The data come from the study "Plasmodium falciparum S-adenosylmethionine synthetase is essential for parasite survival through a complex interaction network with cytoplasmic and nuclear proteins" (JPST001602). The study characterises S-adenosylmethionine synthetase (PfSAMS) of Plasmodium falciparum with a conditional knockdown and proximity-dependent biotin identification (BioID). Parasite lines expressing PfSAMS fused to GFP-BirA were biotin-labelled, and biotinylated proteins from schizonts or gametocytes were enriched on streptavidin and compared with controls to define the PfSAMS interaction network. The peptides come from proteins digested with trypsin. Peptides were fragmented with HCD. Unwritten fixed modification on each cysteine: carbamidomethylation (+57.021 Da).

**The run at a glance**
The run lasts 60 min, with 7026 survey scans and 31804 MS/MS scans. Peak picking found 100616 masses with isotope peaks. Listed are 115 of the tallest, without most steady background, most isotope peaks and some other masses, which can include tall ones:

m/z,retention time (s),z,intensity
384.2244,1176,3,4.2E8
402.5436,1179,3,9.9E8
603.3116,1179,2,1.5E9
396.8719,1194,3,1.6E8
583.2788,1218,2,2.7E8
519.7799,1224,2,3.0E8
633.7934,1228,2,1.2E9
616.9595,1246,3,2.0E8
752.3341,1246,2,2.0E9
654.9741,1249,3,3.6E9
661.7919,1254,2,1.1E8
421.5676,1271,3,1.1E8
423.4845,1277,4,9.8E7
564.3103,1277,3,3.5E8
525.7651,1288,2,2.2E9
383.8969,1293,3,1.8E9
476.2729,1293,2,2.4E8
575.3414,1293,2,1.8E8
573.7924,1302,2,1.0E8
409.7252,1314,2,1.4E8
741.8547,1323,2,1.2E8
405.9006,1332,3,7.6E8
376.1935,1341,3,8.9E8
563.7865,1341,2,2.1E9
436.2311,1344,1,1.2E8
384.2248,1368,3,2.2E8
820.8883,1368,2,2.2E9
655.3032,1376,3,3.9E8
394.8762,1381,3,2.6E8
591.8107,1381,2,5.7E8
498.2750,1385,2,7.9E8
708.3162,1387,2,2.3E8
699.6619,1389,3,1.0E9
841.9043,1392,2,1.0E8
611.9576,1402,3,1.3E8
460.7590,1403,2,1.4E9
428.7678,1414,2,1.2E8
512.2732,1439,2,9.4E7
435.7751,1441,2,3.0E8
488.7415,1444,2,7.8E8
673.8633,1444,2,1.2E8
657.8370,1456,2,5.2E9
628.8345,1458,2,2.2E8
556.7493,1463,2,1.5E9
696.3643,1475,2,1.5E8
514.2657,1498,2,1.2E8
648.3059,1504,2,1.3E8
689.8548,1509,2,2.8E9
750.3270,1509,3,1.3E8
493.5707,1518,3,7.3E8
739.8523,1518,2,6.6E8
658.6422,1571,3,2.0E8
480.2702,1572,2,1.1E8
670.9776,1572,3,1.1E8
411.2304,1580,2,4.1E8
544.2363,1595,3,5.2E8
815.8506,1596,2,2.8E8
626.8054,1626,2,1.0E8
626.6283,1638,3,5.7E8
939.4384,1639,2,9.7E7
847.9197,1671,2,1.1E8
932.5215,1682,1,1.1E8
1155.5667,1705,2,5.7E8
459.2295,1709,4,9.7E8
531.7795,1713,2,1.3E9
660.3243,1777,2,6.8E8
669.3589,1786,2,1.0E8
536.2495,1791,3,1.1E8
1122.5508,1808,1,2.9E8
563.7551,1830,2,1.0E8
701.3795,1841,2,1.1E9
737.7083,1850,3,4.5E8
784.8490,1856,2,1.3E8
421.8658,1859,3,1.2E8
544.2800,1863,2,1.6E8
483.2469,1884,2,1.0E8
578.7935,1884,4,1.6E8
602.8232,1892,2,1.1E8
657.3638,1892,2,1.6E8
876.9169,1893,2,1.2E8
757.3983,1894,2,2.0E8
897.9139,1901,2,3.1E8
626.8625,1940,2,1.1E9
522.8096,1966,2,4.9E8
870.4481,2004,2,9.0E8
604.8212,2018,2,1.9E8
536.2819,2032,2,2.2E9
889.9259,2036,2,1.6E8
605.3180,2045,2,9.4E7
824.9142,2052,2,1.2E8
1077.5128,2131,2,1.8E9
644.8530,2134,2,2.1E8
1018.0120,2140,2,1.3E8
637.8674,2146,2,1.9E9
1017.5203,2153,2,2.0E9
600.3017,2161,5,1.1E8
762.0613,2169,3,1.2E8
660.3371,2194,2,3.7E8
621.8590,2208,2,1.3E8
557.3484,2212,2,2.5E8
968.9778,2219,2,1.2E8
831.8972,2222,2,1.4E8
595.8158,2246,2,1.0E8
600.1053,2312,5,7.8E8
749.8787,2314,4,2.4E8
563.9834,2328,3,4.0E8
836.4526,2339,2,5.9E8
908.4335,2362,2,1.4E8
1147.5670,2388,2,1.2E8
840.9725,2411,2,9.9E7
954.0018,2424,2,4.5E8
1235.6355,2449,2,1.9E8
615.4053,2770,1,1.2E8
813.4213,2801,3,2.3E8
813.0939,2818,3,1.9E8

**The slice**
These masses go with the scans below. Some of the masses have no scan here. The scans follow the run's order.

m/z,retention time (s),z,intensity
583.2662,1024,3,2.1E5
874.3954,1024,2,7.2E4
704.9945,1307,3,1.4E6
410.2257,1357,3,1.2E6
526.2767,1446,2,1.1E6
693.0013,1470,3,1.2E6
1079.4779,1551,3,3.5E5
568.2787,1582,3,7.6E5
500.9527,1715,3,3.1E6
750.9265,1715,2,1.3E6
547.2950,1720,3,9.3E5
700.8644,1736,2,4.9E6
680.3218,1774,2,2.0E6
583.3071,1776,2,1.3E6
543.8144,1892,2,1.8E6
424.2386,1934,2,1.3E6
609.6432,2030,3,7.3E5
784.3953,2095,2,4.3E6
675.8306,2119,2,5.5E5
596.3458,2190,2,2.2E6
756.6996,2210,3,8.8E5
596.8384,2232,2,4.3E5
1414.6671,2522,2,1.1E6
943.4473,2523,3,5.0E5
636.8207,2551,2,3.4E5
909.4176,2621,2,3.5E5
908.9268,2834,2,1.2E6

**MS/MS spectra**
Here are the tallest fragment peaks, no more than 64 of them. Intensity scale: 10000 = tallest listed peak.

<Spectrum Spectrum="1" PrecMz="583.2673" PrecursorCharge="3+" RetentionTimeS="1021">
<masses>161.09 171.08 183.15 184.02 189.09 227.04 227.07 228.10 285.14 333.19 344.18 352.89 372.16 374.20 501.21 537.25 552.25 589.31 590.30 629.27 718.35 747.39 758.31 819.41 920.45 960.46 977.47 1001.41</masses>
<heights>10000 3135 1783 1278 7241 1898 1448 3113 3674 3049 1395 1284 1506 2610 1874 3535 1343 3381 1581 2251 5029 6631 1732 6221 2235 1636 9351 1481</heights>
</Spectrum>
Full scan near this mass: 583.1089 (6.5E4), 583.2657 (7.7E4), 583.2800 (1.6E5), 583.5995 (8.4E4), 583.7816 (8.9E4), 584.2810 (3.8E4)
Leading candidate: HFSEQEDQPISDTSK [99%]
Labelled peaks: y5 (537.25), y7 +PI (747.39), y7^2 (374.20), b2 +HF (285.14), b3 +S (372.16), b4 +E (501.21), b5 +Q (629.27), b6 +E (758.31)

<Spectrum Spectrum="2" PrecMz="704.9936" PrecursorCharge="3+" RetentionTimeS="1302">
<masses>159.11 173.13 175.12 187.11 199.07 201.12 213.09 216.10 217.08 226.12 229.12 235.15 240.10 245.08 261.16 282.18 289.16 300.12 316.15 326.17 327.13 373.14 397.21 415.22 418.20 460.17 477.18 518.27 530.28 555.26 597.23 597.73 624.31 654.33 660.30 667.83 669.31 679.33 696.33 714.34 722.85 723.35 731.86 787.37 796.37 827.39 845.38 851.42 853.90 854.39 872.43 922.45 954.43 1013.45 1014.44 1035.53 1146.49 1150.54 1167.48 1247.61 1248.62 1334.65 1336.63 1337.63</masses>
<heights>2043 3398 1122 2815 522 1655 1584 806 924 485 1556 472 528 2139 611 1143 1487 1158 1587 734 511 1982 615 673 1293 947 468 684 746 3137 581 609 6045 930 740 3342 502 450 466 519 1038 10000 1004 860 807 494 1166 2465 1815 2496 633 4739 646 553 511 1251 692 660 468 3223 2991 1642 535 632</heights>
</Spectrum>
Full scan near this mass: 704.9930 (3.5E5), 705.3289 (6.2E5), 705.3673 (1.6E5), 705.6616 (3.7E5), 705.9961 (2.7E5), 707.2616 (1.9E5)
Leading candidate: no reliable match

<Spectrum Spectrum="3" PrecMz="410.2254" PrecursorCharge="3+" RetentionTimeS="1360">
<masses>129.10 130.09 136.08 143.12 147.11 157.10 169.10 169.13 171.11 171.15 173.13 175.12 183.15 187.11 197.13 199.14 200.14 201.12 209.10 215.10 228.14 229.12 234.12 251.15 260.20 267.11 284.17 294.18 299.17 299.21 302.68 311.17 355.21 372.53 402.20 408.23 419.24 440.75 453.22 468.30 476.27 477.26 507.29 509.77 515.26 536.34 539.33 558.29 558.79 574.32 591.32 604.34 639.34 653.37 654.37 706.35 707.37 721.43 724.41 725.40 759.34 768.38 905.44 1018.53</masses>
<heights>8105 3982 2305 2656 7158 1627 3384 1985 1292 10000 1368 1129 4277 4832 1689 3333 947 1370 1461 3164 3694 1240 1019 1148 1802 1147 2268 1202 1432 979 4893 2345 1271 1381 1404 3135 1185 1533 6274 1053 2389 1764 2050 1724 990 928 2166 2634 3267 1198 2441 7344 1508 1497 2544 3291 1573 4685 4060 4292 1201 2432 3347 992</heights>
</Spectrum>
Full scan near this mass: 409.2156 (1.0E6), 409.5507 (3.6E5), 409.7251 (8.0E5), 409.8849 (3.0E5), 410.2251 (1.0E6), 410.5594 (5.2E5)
Leading candidate: IPLHEYESLK [99%]
Labelled peaks: y1 +K (147.11), y2 +L (260.20), y4 +ES (476.27), y5 +Y (639.34), y6 +E (768.38), y7 +H (905.44), y7^2 (453.22), y8 +L (1018.53), y8^2 (509.77), y9^2 +P (558.29), y9^3 (372.53), y1-H2O (129.10), y1-NH3 (130.09), y5-H2O^2 (311.17), a2 (183.15), imm(Y) (136.08), y9^2 isotope (558.79)

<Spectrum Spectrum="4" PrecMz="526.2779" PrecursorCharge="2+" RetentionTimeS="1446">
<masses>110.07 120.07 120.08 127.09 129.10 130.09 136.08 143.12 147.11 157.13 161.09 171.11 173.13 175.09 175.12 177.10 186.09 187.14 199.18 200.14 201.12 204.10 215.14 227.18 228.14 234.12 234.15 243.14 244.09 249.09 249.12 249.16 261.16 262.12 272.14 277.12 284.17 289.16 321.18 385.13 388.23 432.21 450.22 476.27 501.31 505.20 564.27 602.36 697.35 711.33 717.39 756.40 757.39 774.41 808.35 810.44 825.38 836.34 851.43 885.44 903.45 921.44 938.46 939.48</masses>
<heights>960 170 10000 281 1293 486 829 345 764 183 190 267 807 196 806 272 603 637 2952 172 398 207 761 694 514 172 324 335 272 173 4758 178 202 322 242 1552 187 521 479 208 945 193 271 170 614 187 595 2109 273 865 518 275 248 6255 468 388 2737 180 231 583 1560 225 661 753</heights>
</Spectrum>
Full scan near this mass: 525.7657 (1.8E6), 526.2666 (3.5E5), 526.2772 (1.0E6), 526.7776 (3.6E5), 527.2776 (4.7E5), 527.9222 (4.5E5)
Leading candidate: LLNFNESSK [99%]
Labelled peaks: y1 +K (147.11), y2 +S (234.15), y3 +S (321.18), y4 +E (450.22), y5 +N (564.27), y6 +F (711.33), y7 +N (825.38), y8 +L (938.46), b2 +LL (227.18), y1-H2O (129.10), y1-NH3 (130.09), y4-H2O (432.21), y7-NH3 (808.35), y8-NH3 (921.44), a2 (199.18), internal NFNE (505.20), imm(F) (120.08), y8 isotope (939.48)
Apparently also in the isolation window: FEGDTLVNR, 2+, precursor 525.77. Ions: y1 (175.12), b2 (277.12), y2 (289.16), y3 (388.23), y4 (501.31), y5 (602.36), y6 (717.39), y7 (774.41), y8 (903.45)

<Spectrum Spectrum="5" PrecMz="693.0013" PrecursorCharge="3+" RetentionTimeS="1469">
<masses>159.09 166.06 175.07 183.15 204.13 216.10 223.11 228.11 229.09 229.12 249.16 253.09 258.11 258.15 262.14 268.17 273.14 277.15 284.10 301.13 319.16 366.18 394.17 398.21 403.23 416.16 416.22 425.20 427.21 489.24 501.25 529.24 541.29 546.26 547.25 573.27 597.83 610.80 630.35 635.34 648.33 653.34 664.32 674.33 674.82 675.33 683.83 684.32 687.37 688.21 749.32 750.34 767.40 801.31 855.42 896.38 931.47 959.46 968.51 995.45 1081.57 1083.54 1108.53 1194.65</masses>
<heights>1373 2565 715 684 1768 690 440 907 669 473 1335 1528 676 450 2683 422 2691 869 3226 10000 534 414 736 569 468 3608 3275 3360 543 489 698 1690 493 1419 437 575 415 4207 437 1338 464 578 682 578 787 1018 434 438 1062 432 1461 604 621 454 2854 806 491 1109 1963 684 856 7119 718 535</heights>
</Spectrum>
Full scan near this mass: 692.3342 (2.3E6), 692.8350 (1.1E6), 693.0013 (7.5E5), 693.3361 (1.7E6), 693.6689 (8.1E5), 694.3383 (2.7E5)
Leading candidate: SSTNDSYQLSNIHTIPN[Deamidated]GK [90%]
Labelled peaks: y2 +GK (204.13), y3 +N[Deamidated] (319.16), y4 +P (416.22), y6 +TI (630.35), y7 +H (767.40), y10 +SNI (1081.57), y10^2 (541.29), y11 +L (1194.65), y11^2 (597.83), b2 +SS (175.07), y4-H2O (398.21), y12-NH3^2 (653.34), b3-H2O (258.11)

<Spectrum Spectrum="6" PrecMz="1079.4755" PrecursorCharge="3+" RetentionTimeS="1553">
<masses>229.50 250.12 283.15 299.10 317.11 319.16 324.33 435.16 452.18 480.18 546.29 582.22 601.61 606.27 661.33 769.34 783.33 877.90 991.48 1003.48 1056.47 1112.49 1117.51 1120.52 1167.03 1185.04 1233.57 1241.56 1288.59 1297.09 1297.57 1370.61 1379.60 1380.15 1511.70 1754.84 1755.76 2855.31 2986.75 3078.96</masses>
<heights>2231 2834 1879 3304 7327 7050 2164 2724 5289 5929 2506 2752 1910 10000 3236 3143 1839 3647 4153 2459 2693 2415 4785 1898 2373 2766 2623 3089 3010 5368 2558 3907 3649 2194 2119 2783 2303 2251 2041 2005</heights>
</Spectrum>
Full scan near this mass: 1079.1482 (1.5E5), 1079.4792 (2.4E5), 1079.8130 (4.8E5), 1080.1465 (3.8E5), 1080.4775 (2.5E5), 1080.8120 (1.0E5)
Leading candidate: DSNYFQNEQENINESGHINNVEDNIN[Deamidated]GK [85%]; anything else [15%]
Labelled peaks: y3 +N[Deamidated]GK (319.16), y5 +NI (546.29), y6 +D (661.33), y9 +NVE (1003.48), y10 +N (1117.51), y14 (1511.70), y16^2 +NE (877.90), y18^2 +NI (991.48), y22^2 (1241.56), b3 +DSN (317.11), b4 +Y (480.18), y23-NH3^2 (1297.09), y24-NH3^2 (1370.61), b3-H2O (299.10), a4 (452.18)

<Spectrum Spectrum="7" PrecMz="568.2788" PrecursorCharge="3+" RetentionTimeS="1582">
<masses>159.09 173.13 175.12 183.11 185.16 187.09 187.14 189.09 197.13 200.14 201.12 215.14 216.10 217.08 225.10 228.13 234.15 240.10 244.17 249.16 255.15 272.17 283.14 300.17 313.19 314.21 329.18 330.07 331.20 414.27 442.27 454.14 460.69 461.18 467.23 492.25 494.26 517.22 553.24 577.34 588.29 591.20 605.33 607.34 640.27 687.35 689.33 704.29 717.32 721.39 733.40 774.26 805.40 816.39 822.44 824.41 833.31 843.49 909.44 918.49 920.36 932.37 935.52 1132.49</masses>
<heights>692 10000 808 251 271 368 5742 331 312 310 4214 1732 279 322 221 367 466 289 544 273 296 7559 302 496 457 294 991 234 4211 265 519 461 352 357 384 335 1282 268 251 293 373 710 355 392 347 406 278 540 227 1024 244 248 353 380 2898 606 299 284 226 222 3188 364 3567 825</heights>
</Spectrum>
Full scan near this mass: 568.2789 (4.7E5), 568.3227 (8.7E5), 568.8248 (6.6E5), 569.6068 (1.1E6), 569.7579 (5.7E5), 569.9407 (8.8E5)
Leading candidate: IWSIYESHVSNDPR [90%]
Labelled peaks: y1 +R (175.12), y2 +P (272.17), y6 (687.35), y7 +H (824.41), b2 +IW (300.17), y2-NH3 (255.15), imm(W) (159.09)

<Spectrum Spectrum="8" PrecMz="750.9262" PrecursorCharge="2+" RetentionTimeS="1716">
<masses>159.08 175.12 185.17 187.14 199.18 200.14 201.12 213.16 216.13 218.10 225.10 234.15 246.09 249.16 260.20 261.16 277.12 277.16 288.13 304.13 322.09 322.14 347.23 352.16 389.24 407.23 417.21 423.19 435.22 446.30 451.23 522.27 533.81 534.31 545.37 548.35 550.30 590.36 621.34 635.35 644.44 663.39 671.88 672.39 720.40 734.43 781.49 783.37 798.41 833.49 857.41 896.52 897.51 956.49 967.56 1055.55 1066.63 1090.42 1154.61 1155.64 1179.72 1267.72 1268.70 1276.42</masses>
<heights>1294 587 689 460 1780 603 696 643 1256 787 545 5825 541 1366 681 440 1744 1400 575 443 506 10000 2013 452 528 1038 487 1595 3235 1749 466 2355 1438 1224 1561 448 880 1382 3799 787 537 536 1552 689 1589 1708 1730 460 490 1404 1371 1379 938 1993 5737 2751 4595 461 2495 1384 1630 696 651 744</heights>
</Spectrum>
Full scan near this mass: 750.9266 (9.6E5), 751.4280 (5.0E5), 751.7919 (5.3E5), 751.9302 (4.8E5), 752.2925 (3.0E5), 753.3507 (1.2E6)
Leading candidate: SAYLVADHVVVISK [99%]
Labelled peaks: y2 +SK (234.15), y3 +I (347.23), y4 +V (446.30), y5 +V (545.37), y6 +V (644.44), y7 +H (781.49), y8 +D (896.52), y9 +A (967.56), y10 +V (1066.63), y10^2 (533.81), y11 +L (1179.72), y11^2 (590.36), y12^2 +Y (671.88), b2 +SA (159.08), b3 +Y (322.14), b4 +L (435.22), b8 (857.41), b9 +V (956.49), b10 +V (1055.55), b11 +V (1154.61), y2-H2O (216.13), b3-H2O (304.13), b4-H2O (417.21), a4 (407.23), internal LV-CO (185.17), internal IS (201.12), internal LV (213.16), internal YL-CO (249.16), internal YL (277.16), internal DHV (352.16), internal DHVV (451.23)

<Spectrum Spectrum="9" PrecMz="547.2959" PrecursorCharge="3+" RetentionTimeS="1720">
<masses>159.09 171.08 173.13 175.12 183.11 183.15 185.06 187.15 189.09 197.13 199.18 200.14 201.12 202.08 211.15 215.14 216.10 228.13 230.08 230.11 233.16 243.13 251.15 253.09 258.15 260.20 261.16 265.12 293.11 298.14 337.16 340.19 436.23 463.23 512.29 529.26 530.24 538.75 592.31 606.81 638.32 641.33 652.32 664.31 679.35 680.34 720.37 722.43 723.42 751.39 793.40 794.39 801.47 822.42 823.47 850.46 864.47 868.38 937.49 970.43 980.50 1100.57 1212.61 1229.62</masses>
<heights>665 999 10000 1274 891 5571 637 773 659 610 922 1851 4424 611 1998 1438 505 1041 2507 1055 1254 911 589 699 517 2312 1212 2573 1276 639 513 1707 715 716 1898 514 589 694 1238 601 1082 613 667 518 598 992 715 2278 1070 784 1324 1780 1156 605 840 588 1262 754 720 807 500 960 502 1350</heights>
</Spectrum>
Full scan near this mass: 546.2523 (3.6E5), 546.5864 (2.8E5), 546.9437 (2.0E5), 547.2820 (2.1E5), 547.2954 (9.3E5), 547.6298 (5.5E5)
Leading candidate: SIPIEYNTPIHDIK [99%]
Labelled peaks: y2 +IK (260.20), y4 +HD (512.29), y6 +PI (722.43), y7 +T (823.47), y8 +N (937.49), y9 +Y (1100.57), y10 +E (1229.62), y12^2 +PI (720.37), b2 +SI (201.12), y10-NH3 (1212.61), y10-NH3^2 (606.81), b2-H2O (183.11), a2 (173.13), internal PIE (340.19), internal PIHD (463.23)

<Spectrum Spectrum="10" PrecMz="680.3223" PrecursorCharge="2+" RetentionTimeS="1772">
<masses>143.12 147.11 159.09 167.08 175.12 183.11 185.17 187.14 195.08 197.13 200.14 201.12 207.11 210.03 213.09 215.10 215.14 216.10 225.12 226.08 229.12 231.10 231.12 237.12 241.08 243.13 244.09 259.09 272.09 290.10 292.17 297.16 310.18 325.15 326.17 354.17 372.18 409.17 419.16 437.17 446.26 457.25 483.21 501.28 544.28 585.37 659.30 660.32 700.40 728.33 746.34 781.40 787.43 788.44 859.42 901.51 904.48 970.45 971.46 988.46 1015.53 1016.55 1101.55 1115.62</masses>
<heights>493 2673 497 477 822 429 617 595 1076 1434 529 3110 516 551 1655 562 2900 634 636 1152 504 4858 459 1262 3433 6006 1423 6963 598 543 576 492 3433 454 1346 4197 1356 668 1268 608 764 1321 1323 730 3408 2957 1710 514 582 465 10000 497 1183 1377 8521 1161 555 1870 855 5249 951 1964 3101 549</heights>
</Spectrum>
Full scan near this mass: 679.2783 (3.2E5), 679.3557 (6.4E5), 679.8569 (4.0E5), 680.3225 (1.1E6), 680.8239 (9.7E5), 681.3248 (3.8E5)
Leading candidate: EELEISDSFYK [99%]
Labelled peaks: y1 +K (147.11), y2 +Y (310.18), y3 +F (457.25), y4 +S (544.28), y5 +D (659.30), y6 +S (746.34), y7 +I (859.42), y8 +E (988.46), y9 +L (1101.55), b2 +EE (259.09), b3 +L (372.18), y2-H2O (292.17), y6-H2O (728.33), y8-H2O (970.45), b2-H2O (241.08), b3-H2O (354.17), b4-H2O (483.21), a2 (231.10), internal IS-H2O (183.11), internal IS (201.12), internal EL-CO (215.14), internal EL-H2O (225.12), internal EL (243.13), internal SDS-H2O (272.09), internal SDS (290.10), internal SDSF (437.17)

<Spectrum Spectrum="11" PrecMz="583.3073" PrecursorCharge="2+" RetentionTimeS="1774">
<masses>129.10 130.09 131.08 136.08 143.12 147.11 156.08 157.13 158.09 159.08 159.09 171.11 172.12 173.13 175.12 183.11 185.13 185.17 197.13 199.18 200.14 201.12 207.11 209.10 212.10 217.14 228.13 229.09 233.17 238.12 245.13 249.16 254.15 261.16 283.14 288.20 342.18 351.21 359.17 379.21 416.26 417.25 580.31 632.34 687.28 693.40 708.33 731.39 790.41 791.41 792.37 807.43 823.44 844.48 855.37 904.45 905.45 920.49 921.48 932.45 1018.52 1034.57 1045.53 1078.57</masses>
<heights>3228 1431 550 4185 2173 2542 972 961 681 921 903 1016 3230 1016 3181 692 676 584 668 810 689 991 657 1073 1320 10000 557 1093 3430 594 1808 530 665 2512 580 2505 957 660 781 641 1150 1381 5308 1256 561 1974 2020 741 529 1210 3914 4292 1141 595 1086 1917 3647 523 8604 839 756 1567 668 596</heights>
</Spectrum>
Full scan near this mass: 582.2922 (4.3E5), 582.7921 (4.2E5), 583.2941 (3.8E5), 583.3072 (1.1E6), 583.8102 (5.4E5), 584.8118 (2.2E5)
Leading candidate: MLNNIYELR [99%]
Labelled peaks: y1 +R (175.12), y2 +L (288.20), y3 +E (417.25), y4 +Y (580.31), y5 +I (693.40), y6 +N (807.43), y7 +N (921.48), y8 +L (1034.57), b2 +ML (245.13), b3 +N (359.17), y1-NH3 (158.09), y6-NH3 (790.41), y7-NH3 (904.45), a2 (217.14), internal LN-CO (200.14), internal LN (228.13), internal NN (229.09), internal LNN (342.18), imm(Y) (136.08)

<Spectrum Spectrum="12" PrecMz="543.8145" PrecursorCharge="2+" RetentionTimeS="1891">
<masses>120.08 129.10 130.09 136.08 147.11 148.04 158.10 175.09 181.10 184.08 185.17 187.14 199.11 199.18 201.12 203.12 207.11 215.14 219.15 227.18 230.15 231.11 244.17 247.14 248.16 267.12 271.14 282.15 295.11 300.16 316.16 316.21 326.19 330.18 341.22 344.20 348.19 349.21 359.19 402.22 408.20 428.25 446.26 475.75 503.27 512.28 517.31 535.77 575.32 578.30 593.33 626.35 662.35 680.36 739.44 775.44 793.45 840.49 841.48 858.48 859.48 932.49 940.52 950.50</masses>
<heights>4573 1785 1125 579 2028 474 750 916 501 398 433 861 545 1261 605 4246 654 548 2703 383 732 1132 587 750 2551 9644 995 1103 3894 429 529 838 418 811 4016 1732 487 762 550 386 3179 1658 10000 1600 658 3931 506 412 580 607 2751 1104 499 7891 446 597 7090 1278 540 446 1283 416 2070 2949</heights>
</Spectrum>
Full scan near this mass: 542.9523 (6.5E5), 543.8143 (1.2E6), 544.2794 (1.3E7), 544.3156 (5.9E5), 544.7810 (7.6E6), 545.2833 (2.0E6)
Leading candidate: FVTLGIDPPK [99%]
Labelled peaks: y1 +K (147.11), y2 +P (244.17), y3 +P (341.22), y6 +GID (626.35), y7 +L (739.44), y8 +T (840.49), b2 +FV (247.14), b3 +T (348.19), b9 (940.52), y1-H2O (129.10), y1-NH3 (130.09), b3-H2O (330.18), a2 (219.15), imm(F) (120.08)
Apparently also in the isolation window: M[Oxidation]FLSFPTTK, 2+, precursor 544.28. Ions: y2 (248.16), b2 (295.11), y3 (349.21), b3 (408.20), y4 (446.26), y5 (593.33), y6 (680.36), y7 (793.45)

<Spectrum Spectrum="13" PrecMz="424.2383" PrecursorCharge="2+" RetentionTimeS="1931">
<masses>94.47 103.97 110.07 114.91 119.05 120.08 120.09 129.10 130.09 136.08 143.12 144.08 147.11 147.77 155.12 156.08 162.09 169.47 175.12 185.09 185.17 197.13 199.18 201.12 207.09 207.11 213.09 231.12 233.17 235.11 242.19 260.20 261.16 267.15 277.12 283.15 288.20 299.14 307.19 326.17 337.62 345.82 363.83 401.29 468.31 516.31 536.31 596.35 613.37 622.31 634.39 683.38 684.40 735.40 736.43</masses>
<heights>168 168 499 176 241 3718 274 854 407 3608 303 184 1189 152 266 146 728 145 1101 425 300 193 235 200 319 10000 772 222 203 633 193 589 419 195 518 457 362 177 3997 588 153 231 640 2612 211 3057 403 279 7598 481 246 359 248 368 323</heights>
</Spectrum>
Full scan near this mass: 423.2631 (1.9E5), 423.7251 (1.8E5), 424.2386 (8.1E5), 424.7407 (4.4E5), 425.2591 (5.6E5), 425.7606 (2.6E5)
Leading candidate: SFPDLLR [98%]
Labelled peaks: y1 +R (175.12), y2 +L (288.20), y3 +L (401.29), y4 +D (516.31), y5 +P (613.37), y5^2 (307.19), b2 +SF (235.11), a2 (207.11), internal PD-CO (185.09), internal PD (213.09), internal PDL (326.17), imm(F) (120.08)

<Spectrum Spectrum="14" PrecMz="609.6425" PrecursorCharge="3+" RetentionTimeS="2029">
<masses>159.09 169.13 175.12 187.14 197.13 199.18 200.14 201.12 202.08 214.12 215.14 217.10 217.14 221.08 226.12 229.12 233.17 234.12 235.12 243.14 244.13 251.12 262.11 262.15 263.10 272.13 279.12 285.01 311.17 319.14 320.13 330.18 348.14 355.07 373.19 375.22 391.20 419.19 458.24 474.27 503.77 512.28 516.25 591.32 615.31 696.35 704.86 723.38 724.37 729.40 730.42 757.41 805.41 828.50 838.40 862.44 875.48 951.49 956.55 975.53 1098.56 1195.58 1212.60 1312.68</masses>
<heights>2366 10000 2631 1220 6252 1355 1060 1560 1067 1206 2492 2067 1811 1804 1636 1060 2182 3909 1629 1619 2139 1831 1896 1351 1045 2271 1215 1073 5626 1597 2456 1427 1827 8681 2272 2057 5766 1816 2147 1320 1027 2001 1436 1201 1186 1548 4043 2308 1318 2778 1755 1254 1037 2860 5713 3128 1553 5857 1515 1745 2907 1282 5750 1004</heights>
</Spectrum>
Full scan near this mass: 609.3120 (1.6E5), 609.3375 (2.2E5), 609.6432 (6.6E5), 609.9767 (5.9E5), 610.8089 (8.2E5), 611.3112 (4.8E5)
Leading candidate: FN[Deamidated]GVPVNFLDNPHIDK [98%]
Labelled peaks: y3 +IDK (375.22), y4 +H (512.28), y6 +NP (723.38), y7 +D (838.40), y8 +L (951.49), y9 +F (1098.56), y10 +N (1212.60), y12^2 +PV (704.86), b2 +FN[Deamidated] (263.10), b3 +G (320.13), b4 +V (419.19), b5 +P (516.25), b6 +V (615.31), y2-H2O (244.13), y5-H2O (591.32), y10-NH3 (1195.58), y12-NH3^2 (696.35), a4 (391.20), internal N[Deamidated]GV (272.13), internal PVN (311.17), internal PVNF (458.24), internal VNFL (474.27)

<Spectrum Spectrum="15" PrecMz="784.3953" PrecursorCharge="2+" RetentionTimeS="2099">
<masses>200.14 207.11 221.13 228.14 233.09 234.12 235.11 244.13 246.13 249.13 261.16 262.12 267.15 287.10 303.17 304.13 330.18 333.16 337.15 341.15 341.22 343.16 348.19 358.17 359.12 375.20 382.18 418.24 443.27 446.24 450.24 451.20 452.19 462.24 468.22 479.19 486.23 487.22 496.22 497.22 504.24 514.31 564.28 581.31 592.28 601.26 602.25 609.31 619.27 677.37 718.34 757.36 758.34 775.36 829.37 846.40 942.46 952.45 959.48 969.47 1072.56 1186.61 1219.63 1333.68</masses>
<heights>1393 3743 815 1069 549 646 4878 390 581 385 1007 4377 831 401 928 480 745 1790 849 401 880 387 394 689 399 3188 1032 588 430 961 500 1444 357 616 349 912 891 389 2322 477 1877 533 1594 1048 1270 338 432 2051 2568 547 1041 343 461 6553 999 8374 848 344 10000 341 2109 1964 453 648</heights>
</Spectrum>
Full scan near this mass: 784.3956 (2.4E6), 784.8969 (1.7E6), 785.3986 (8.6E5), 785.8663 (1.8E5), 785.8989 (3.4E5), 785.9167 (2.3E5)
Leading candidate: YAFNILAGVDENNK [99%]
Labelled peaks: y2 +NK (261.16), y3 +N (375.20), y4 +E (504.24), y5 +D (619.27), y6 +V (718.34), y7 +G (775.36), y8 +A (846.40), y9 +L (959.48), y10 +I (1072.56), y11 +N (1186.61), y12 +F (1333.68), b2 +YA (235.11), b3 +F (382.18), b4 +N (496.22), b5 +I (609.31), y2-NH3 (244.13), y3-NH3 (358.17), y4-H2O (486.23), y4-NH3 (487.22), y5-H2O (601.26), y5-NH3 (602.25), y7-H2O (757.36), y7-NH3 (758.34), y8-NH3 (829.37), y9-NH3 (942.46), b4-NH3 (479.19), b5-NH3 (592.28), a2 (207.11), a4 (468.22), a5 (581.31), internal NI-CO (200.14), internal NI (228.14), internal FN-CO (234.12), internal FN (262.12), internal AFN (333.16), internal NIL (341.22), internal AGVD (343.16), internal DEN (359.12), internal AFNI (446.24)

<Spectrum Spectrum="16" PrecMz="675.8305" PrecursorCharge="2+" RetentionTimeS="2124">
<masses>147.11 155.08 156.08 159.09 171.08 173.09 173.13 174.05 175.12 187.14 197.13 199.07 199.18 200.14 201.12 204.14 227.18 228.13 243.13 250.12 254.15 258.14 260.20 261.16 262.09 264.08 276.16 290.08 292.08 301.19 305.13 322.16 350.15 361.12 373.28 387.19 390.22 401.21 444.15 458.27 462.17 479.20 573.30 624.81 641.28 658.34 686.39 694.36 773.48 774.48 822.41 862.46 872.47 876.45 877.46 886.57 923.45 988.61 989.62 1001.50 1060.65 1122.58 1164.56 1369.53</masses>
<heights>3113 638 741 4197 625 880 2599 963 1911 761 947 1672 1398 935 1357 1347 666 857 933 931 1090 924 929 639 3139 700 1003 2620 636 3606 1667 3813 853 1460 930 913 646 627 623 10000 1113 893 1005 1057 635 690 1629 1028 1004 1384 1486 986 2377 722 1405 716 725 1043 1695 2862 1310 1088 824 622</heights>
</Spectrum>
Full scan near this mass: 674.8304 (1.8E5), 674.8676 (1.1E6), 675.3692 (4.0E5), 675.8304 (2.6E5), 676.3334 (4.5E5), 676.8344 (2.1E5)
Leading candidate: WYEWLDPSVR [99%]
Labelled peaks: y1 +R (175.12), y4 +PSV (458.27), y5 +D (573.30), y6 +L (686.39), y7 +W (872.47), y8 +E (1001.50), y9 +Y (1164.56), b2 +WY (350.15), b3 +E (479.20), a2 (322.16), imm(W) (159.09)
Apparently also in the isolation window: CEATLSALEIIK, 2+, precursor 674.37. Ions: y1 (147.11), y2 (260.20), b2 (290.08), b3 (361.12), y3 (373.28), b4 (462.17), y7 (773.48), y8 (886.57)

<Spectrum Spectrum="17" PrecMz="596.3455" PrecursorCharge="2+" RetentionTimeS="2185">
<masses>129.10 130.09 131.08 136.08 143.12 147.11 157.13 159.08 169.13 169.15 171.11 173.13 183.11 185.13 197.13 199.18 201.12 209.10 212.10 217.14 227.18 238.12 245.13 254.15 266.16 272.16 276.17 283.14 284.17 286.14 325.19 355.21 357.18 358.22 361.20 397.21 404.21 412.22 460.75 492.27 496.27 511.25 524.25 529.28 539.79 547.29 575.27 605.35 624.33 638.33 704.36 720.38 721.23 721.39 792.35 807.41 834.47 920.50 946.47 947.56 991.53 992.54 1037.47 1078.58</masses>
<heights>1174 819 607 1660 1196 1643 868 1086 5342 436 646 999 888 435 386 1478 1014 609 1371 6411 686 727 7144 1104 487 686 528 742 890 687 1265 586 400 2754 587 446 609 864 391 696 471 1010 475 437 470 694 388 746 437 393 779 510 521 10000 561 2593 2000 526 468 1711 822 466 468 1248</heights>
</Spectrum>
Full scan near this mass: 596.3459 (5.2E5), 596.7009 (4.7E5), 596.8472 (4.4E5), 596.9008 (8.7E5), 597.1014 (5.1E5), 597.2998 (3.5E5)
Leading candidate: LMLIPLNSYK [99%]
Labelled peaks: y1 +K (147.11), y3 +SY (397.21), y4 +N (511.25), y5 +L (624.33), y6 +P (721.39), y6^2 (361.20), y7 +I (834.47), y8 +L (947.56), b2 +LM (245.13), b3 +L (358.22), y1-H2O (129.10), y1-NH3 (130.09), y6-NH3 (704.36), a2 (217.14), internal LI-CO (199.18), internal LI (227.18), internal PLN (325.19), internal PLNS (412.22), imm(Y) (136.08)

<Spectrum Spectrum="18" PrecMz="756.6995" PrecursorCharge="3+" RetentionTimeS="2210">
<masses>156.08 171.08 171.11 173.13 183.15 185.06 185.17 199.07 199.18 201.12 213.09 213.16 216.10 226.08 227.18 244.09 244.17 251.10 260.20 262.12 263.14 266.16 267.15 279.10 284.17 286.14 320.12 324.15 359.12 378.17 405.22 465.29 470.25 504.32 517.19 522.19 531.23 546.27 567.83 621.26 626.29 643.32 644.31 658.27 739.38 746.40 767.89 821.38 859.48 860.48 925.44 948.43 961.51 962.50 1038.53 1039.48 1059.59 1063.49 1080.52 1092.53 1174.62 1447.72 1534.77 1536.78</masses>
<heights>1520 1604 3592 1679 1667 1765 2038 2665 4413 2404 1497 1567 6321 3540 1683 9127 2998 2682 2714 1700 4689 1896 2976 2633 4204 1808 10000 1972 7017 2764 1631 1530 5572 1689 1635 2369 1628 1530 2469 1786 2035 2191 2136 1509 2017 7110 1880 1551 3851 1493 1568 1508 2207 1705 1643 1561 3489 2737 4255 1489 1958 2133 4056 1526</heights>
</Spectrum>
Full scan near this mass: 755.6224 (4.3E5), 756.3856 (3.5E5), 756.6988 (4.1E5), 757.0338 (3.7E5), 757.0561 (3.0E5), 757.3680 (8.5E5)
Leading candidate: NEDYVISGSEDSLIYIWHK [99%]
Labelled peaks: y2 +HK (284.17), y3 +W (470.25), y5 +YI (746.40), y6 +I (859.48), y8 +SL (1059.59), y9 +D (1174.62), y12 +GSE (1447.72), y13 +S (1534.77), y13^2 (767.89), b2 +NE (244.09), b3 +D (359.12), b4 +Y (522.19), b5 +V (621.26), b7 +IS (821.38), y2-NH3 (267.15), b2-H2O (226.08), a2 (216.10), internal DYV (378.17)

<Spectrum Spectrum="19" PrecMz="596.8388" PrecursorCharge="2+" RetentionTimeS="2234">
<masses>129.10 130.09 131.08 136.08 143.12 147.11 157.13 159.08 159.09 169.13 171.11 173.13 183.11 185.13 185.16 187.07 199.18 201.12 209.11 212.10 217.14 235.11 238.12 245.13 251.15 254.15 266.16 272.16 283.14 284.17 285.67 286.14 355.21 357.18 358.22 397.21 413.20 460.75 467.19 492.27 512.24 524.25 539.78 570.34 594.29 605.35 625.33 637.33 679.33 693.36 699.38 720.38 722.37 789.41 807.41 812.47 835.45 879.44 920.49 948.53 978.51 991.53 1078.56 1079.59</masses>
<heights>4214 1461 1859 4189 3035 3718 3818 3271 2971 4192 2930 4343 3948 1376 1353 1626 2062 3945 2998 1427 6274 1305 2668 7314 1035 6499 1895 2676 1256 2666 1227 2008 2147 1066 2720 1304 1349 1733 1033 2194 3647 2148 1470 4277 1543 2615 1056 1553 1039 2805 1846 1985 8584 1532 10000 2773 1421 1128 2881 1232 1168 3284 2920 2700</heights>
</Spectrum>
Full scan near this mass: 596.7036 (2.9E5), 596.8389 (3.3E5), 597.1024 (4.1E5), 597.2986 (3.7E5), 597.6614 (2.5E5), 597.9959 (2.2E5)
Relative to scan 17, this peptide measures about 0.99 Da heavier. The peaks in common include that scan's b2, b3, y1 and y3. Shifted by that mass: scan 17's y4 to 512.24, y5 to 625.33, y6 to 722.37, y7 to 835.45, y8 to 948.53.
Leading candidate: LMLIPLN[Deamidated]SYK [99%]
Labelled peaks: y1 +K (147.11), y3 +SY (397.21), y4 +N[Deamidated] (512.24), y5 +L (625.33), y6 +P (722.37), y7 +I (835.45), y8 +L (948.53), y9 +M (1079.59), b2 +LM (245.13), b3 +L (358.22), y1-H2O (129.10), y1-NH3 (130.09), a2 (217.14), internal PLN[Deamidated]S (413.20), imm(Y) (136.08)

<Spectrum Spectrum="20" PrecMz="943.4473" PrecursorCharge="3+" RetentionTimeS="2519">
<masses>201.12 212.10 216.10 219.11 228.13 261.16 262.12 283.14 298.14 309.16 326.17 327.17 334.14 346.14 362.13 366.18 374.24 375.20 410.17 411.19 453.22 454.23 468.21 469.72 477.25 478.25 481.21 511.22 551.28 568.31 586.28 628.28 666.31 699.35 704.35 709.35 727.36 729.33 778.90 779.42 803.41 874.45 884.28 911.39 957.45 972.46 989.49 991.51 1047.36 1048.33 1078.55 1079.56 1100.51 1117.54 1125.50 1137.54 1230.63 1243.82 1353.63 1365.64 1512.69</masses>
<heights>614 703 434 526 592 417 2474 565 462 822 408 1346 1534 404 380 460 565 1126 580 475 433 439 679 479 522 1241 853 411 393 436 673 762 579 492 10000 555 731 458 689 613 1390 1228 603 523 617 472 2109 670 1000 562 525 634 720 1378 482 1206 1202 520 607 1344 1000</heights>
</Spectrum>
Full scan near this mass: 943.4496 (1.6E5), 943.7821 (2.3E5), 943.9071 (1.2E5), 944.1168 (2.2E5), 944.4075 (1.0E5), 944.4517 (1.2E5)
Leading candidate: AFDFFTDLADEPTQLQDAVPETTEK [99%]
Labelled peaks: y4 (478.25), y6 +PE (704.35), y7 +V (803.41), y8 +A (874.45), y9 +D (989.49), y10 +Q (1117.54), y11 +L (1230.63), y14^2 +PTQ (778.90), b2 +AF (219.11), b3 +D (334.14), b4 +F (481.21), b5 +F (628.28), b6 +T (729.33), b8 +DL (957.45), y9-NH3 (972.46), y10-NH3 (1100.51), b10-H2O (1125.50), a4 (453.22), internal PTQ-H2O (309.16), internal VPE (326.17), internal PTQ (327.17), internal FDF (410.17), internal DFFT (511.22), internal PTQLQ (568.31)

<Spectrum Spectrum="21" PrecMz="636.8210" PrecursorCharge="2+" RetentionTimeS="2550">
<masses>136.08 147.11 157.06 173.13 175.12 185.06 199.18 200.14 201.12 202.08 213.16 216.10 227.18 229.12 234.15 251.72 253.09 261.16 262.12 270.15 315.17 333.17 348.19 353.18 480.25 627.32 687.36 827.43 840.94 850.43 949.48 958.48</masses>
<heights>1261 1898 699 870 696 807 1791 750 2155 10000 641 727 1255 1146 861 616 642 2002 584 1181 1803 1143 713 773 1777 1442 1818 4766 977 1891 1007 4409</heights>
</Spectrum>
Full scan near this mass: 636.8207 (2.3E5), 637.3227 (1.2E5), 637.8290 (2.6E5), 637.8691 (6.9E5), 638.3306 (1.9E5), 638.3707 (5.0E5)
Leading candidate: SNIMSLFFGEK [99%]
Labelled peaks: y1 +K (147.11), y3 +GE (333.17), y4 +F (480.25), y5 +F (627.32), y7 +SL (827.43), y8 +M (958.48), b2 +SN (202.08), b3 +I (315.17), b2-NH3 (185.06), internal SL-CO (173.13), internal SL (201.12), internal SLF (348.19)

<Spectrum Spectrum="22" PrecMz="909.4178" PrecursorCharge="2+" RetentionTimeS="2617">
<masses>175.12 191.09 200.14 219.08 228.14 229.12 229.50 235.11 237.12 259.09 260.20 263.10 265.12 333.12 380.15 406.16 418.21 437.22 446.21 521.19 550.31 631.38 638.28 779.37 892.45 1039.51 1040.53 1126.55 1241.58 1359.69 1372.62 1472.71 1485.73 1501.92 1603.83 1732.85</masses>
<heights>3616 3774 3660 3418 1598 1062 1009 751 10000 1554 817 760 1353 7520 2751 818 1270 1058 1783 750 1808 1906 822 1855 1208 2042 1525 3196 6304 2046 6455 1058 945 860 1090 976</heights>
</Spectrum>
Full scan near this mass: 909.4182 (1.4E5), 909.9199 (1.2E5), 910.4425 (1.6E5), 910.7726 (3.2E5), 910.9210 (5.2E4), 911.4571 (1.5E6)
Leading candidate: SMNIMN[Deamidated]SFINDIFDR [99%]
Labelled peaks: y1 +R (175.12), y3 +FD (437.22), y4 +I (550.31), y6 +ND (779.37), y9 +SFI (1126.55), y10 +N[Deamidated] (1241.58), y11 +M (1372.62), b2 +SM (219.08), b3 +N (333.12), b4 +I (446.21), a2 (191.09), a4 (418.21), internal NI-CO (200.14), internal NI (228.14), internal DI (229.12), internal SF (235.11), internal FD (263.10)

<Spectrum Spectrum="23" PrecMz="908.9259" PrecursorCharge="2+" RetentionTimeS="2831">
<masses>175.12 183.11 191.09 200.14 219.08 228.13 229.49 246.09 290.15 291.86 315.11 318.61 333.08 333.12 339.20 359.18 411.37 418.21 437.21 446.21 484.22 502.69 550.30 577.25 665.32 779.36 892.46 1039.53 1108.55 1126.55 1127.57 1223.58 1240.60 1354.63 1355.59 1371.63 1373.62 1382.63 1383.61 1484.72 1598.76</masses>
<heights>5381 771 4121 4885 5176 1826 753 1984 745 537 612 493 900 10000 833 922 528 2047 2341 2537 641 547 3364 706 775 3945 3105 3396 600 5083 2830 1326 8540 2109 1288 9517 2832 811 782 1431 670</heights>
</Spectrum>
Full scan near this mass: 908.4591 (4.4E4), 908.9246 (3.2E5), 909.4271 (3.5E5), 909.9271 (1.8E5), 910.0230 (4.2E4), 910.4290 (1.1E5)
Relative to scan 22, the neutral mass is about 0.98 Da lighter. The peaks in common include scan 22's b2, b3, b4, y1, y3, y4 and y9. Shifted by that mass: that scan's y10 to 1240.60, y11 to 1371.63.
Leading candidate: SMNIMNSFINDIFDR [99%]
Labelled peaks: y1 +R (175.12), y2 +D (290.15), y3 +F (437.21), y4 +I (550.30), y5 +D (665.32), y7 +IN (892.46), y9 +SF (1126.55), y10 +N (1240.60), y11 +M (1371.63), y12 +I (1484.72), y13 +N (1598.76), b2 +SM (219.08), b3 +N (333.12), b4 +I (446.21), b5 +M (577.25), y9-H2O (1108.55), y10-NH3 (1223.58), y11-NH3 (1354.63), b3-H2O (315.11), a2 (191.09), a4 (418.21), internal NI-CO (200.14), internal NI (228.13), internal MN (246.09), internal MNI (359.18)

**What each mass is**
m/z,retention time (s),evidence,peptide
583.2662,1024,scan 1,HFSEQEDQPISDTSK
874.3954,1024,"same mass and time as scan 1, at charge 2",HFSEQEDQPISDTSK
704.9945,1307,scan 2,unassigned
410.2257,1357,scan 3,IPLHEYESLK
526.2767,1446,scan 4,LLNFNESSK
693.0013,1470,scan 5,SSTNDSYQLSNIHTIPN[Deamidated]GK
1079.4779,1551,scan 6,DSNYFQNEQENINESGHINNVEDNIN[Deamidated]GK
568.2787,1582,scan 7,IWSIYESHVSNDPR
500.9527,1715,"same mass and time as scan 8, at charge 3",SAYLVADHVVVISK
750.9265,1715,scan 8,SAYLVADHVVVISK
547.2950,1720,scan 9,SIPIEYNTPIHDIK
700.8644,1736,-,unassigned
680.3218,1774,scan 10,EELEISDSFYK
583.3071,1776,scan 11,MLNNIYELR
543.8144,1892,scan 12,FVTLGIDPPK
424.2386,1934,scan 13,SFPDLLR
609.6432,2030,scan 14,FN[Deamidated]GVPVNFLDNPHIDK
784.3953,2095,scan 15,YAFNILAGVDENNK
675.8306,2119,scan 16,WYEWLDPSVR
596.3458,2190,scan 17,LMLIPLNSYK
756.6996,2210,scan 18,NEDYVISGSEDSLIYIWHK
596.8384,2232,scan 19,LMLIPLN[Deamidated]SYK
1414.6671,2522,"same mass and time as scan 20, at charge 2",AFDFFTDLADEPTQLQDAVPETTEK
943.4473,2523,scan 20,AFDFFTDLADEPTQLQDAVPETTEK
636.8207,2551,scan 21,SNIMSLFFGEK
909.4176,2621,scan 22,SMNIMN[Deamidated]SFINDIFDR
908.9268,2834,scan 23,SMNIMNSFINDIFDR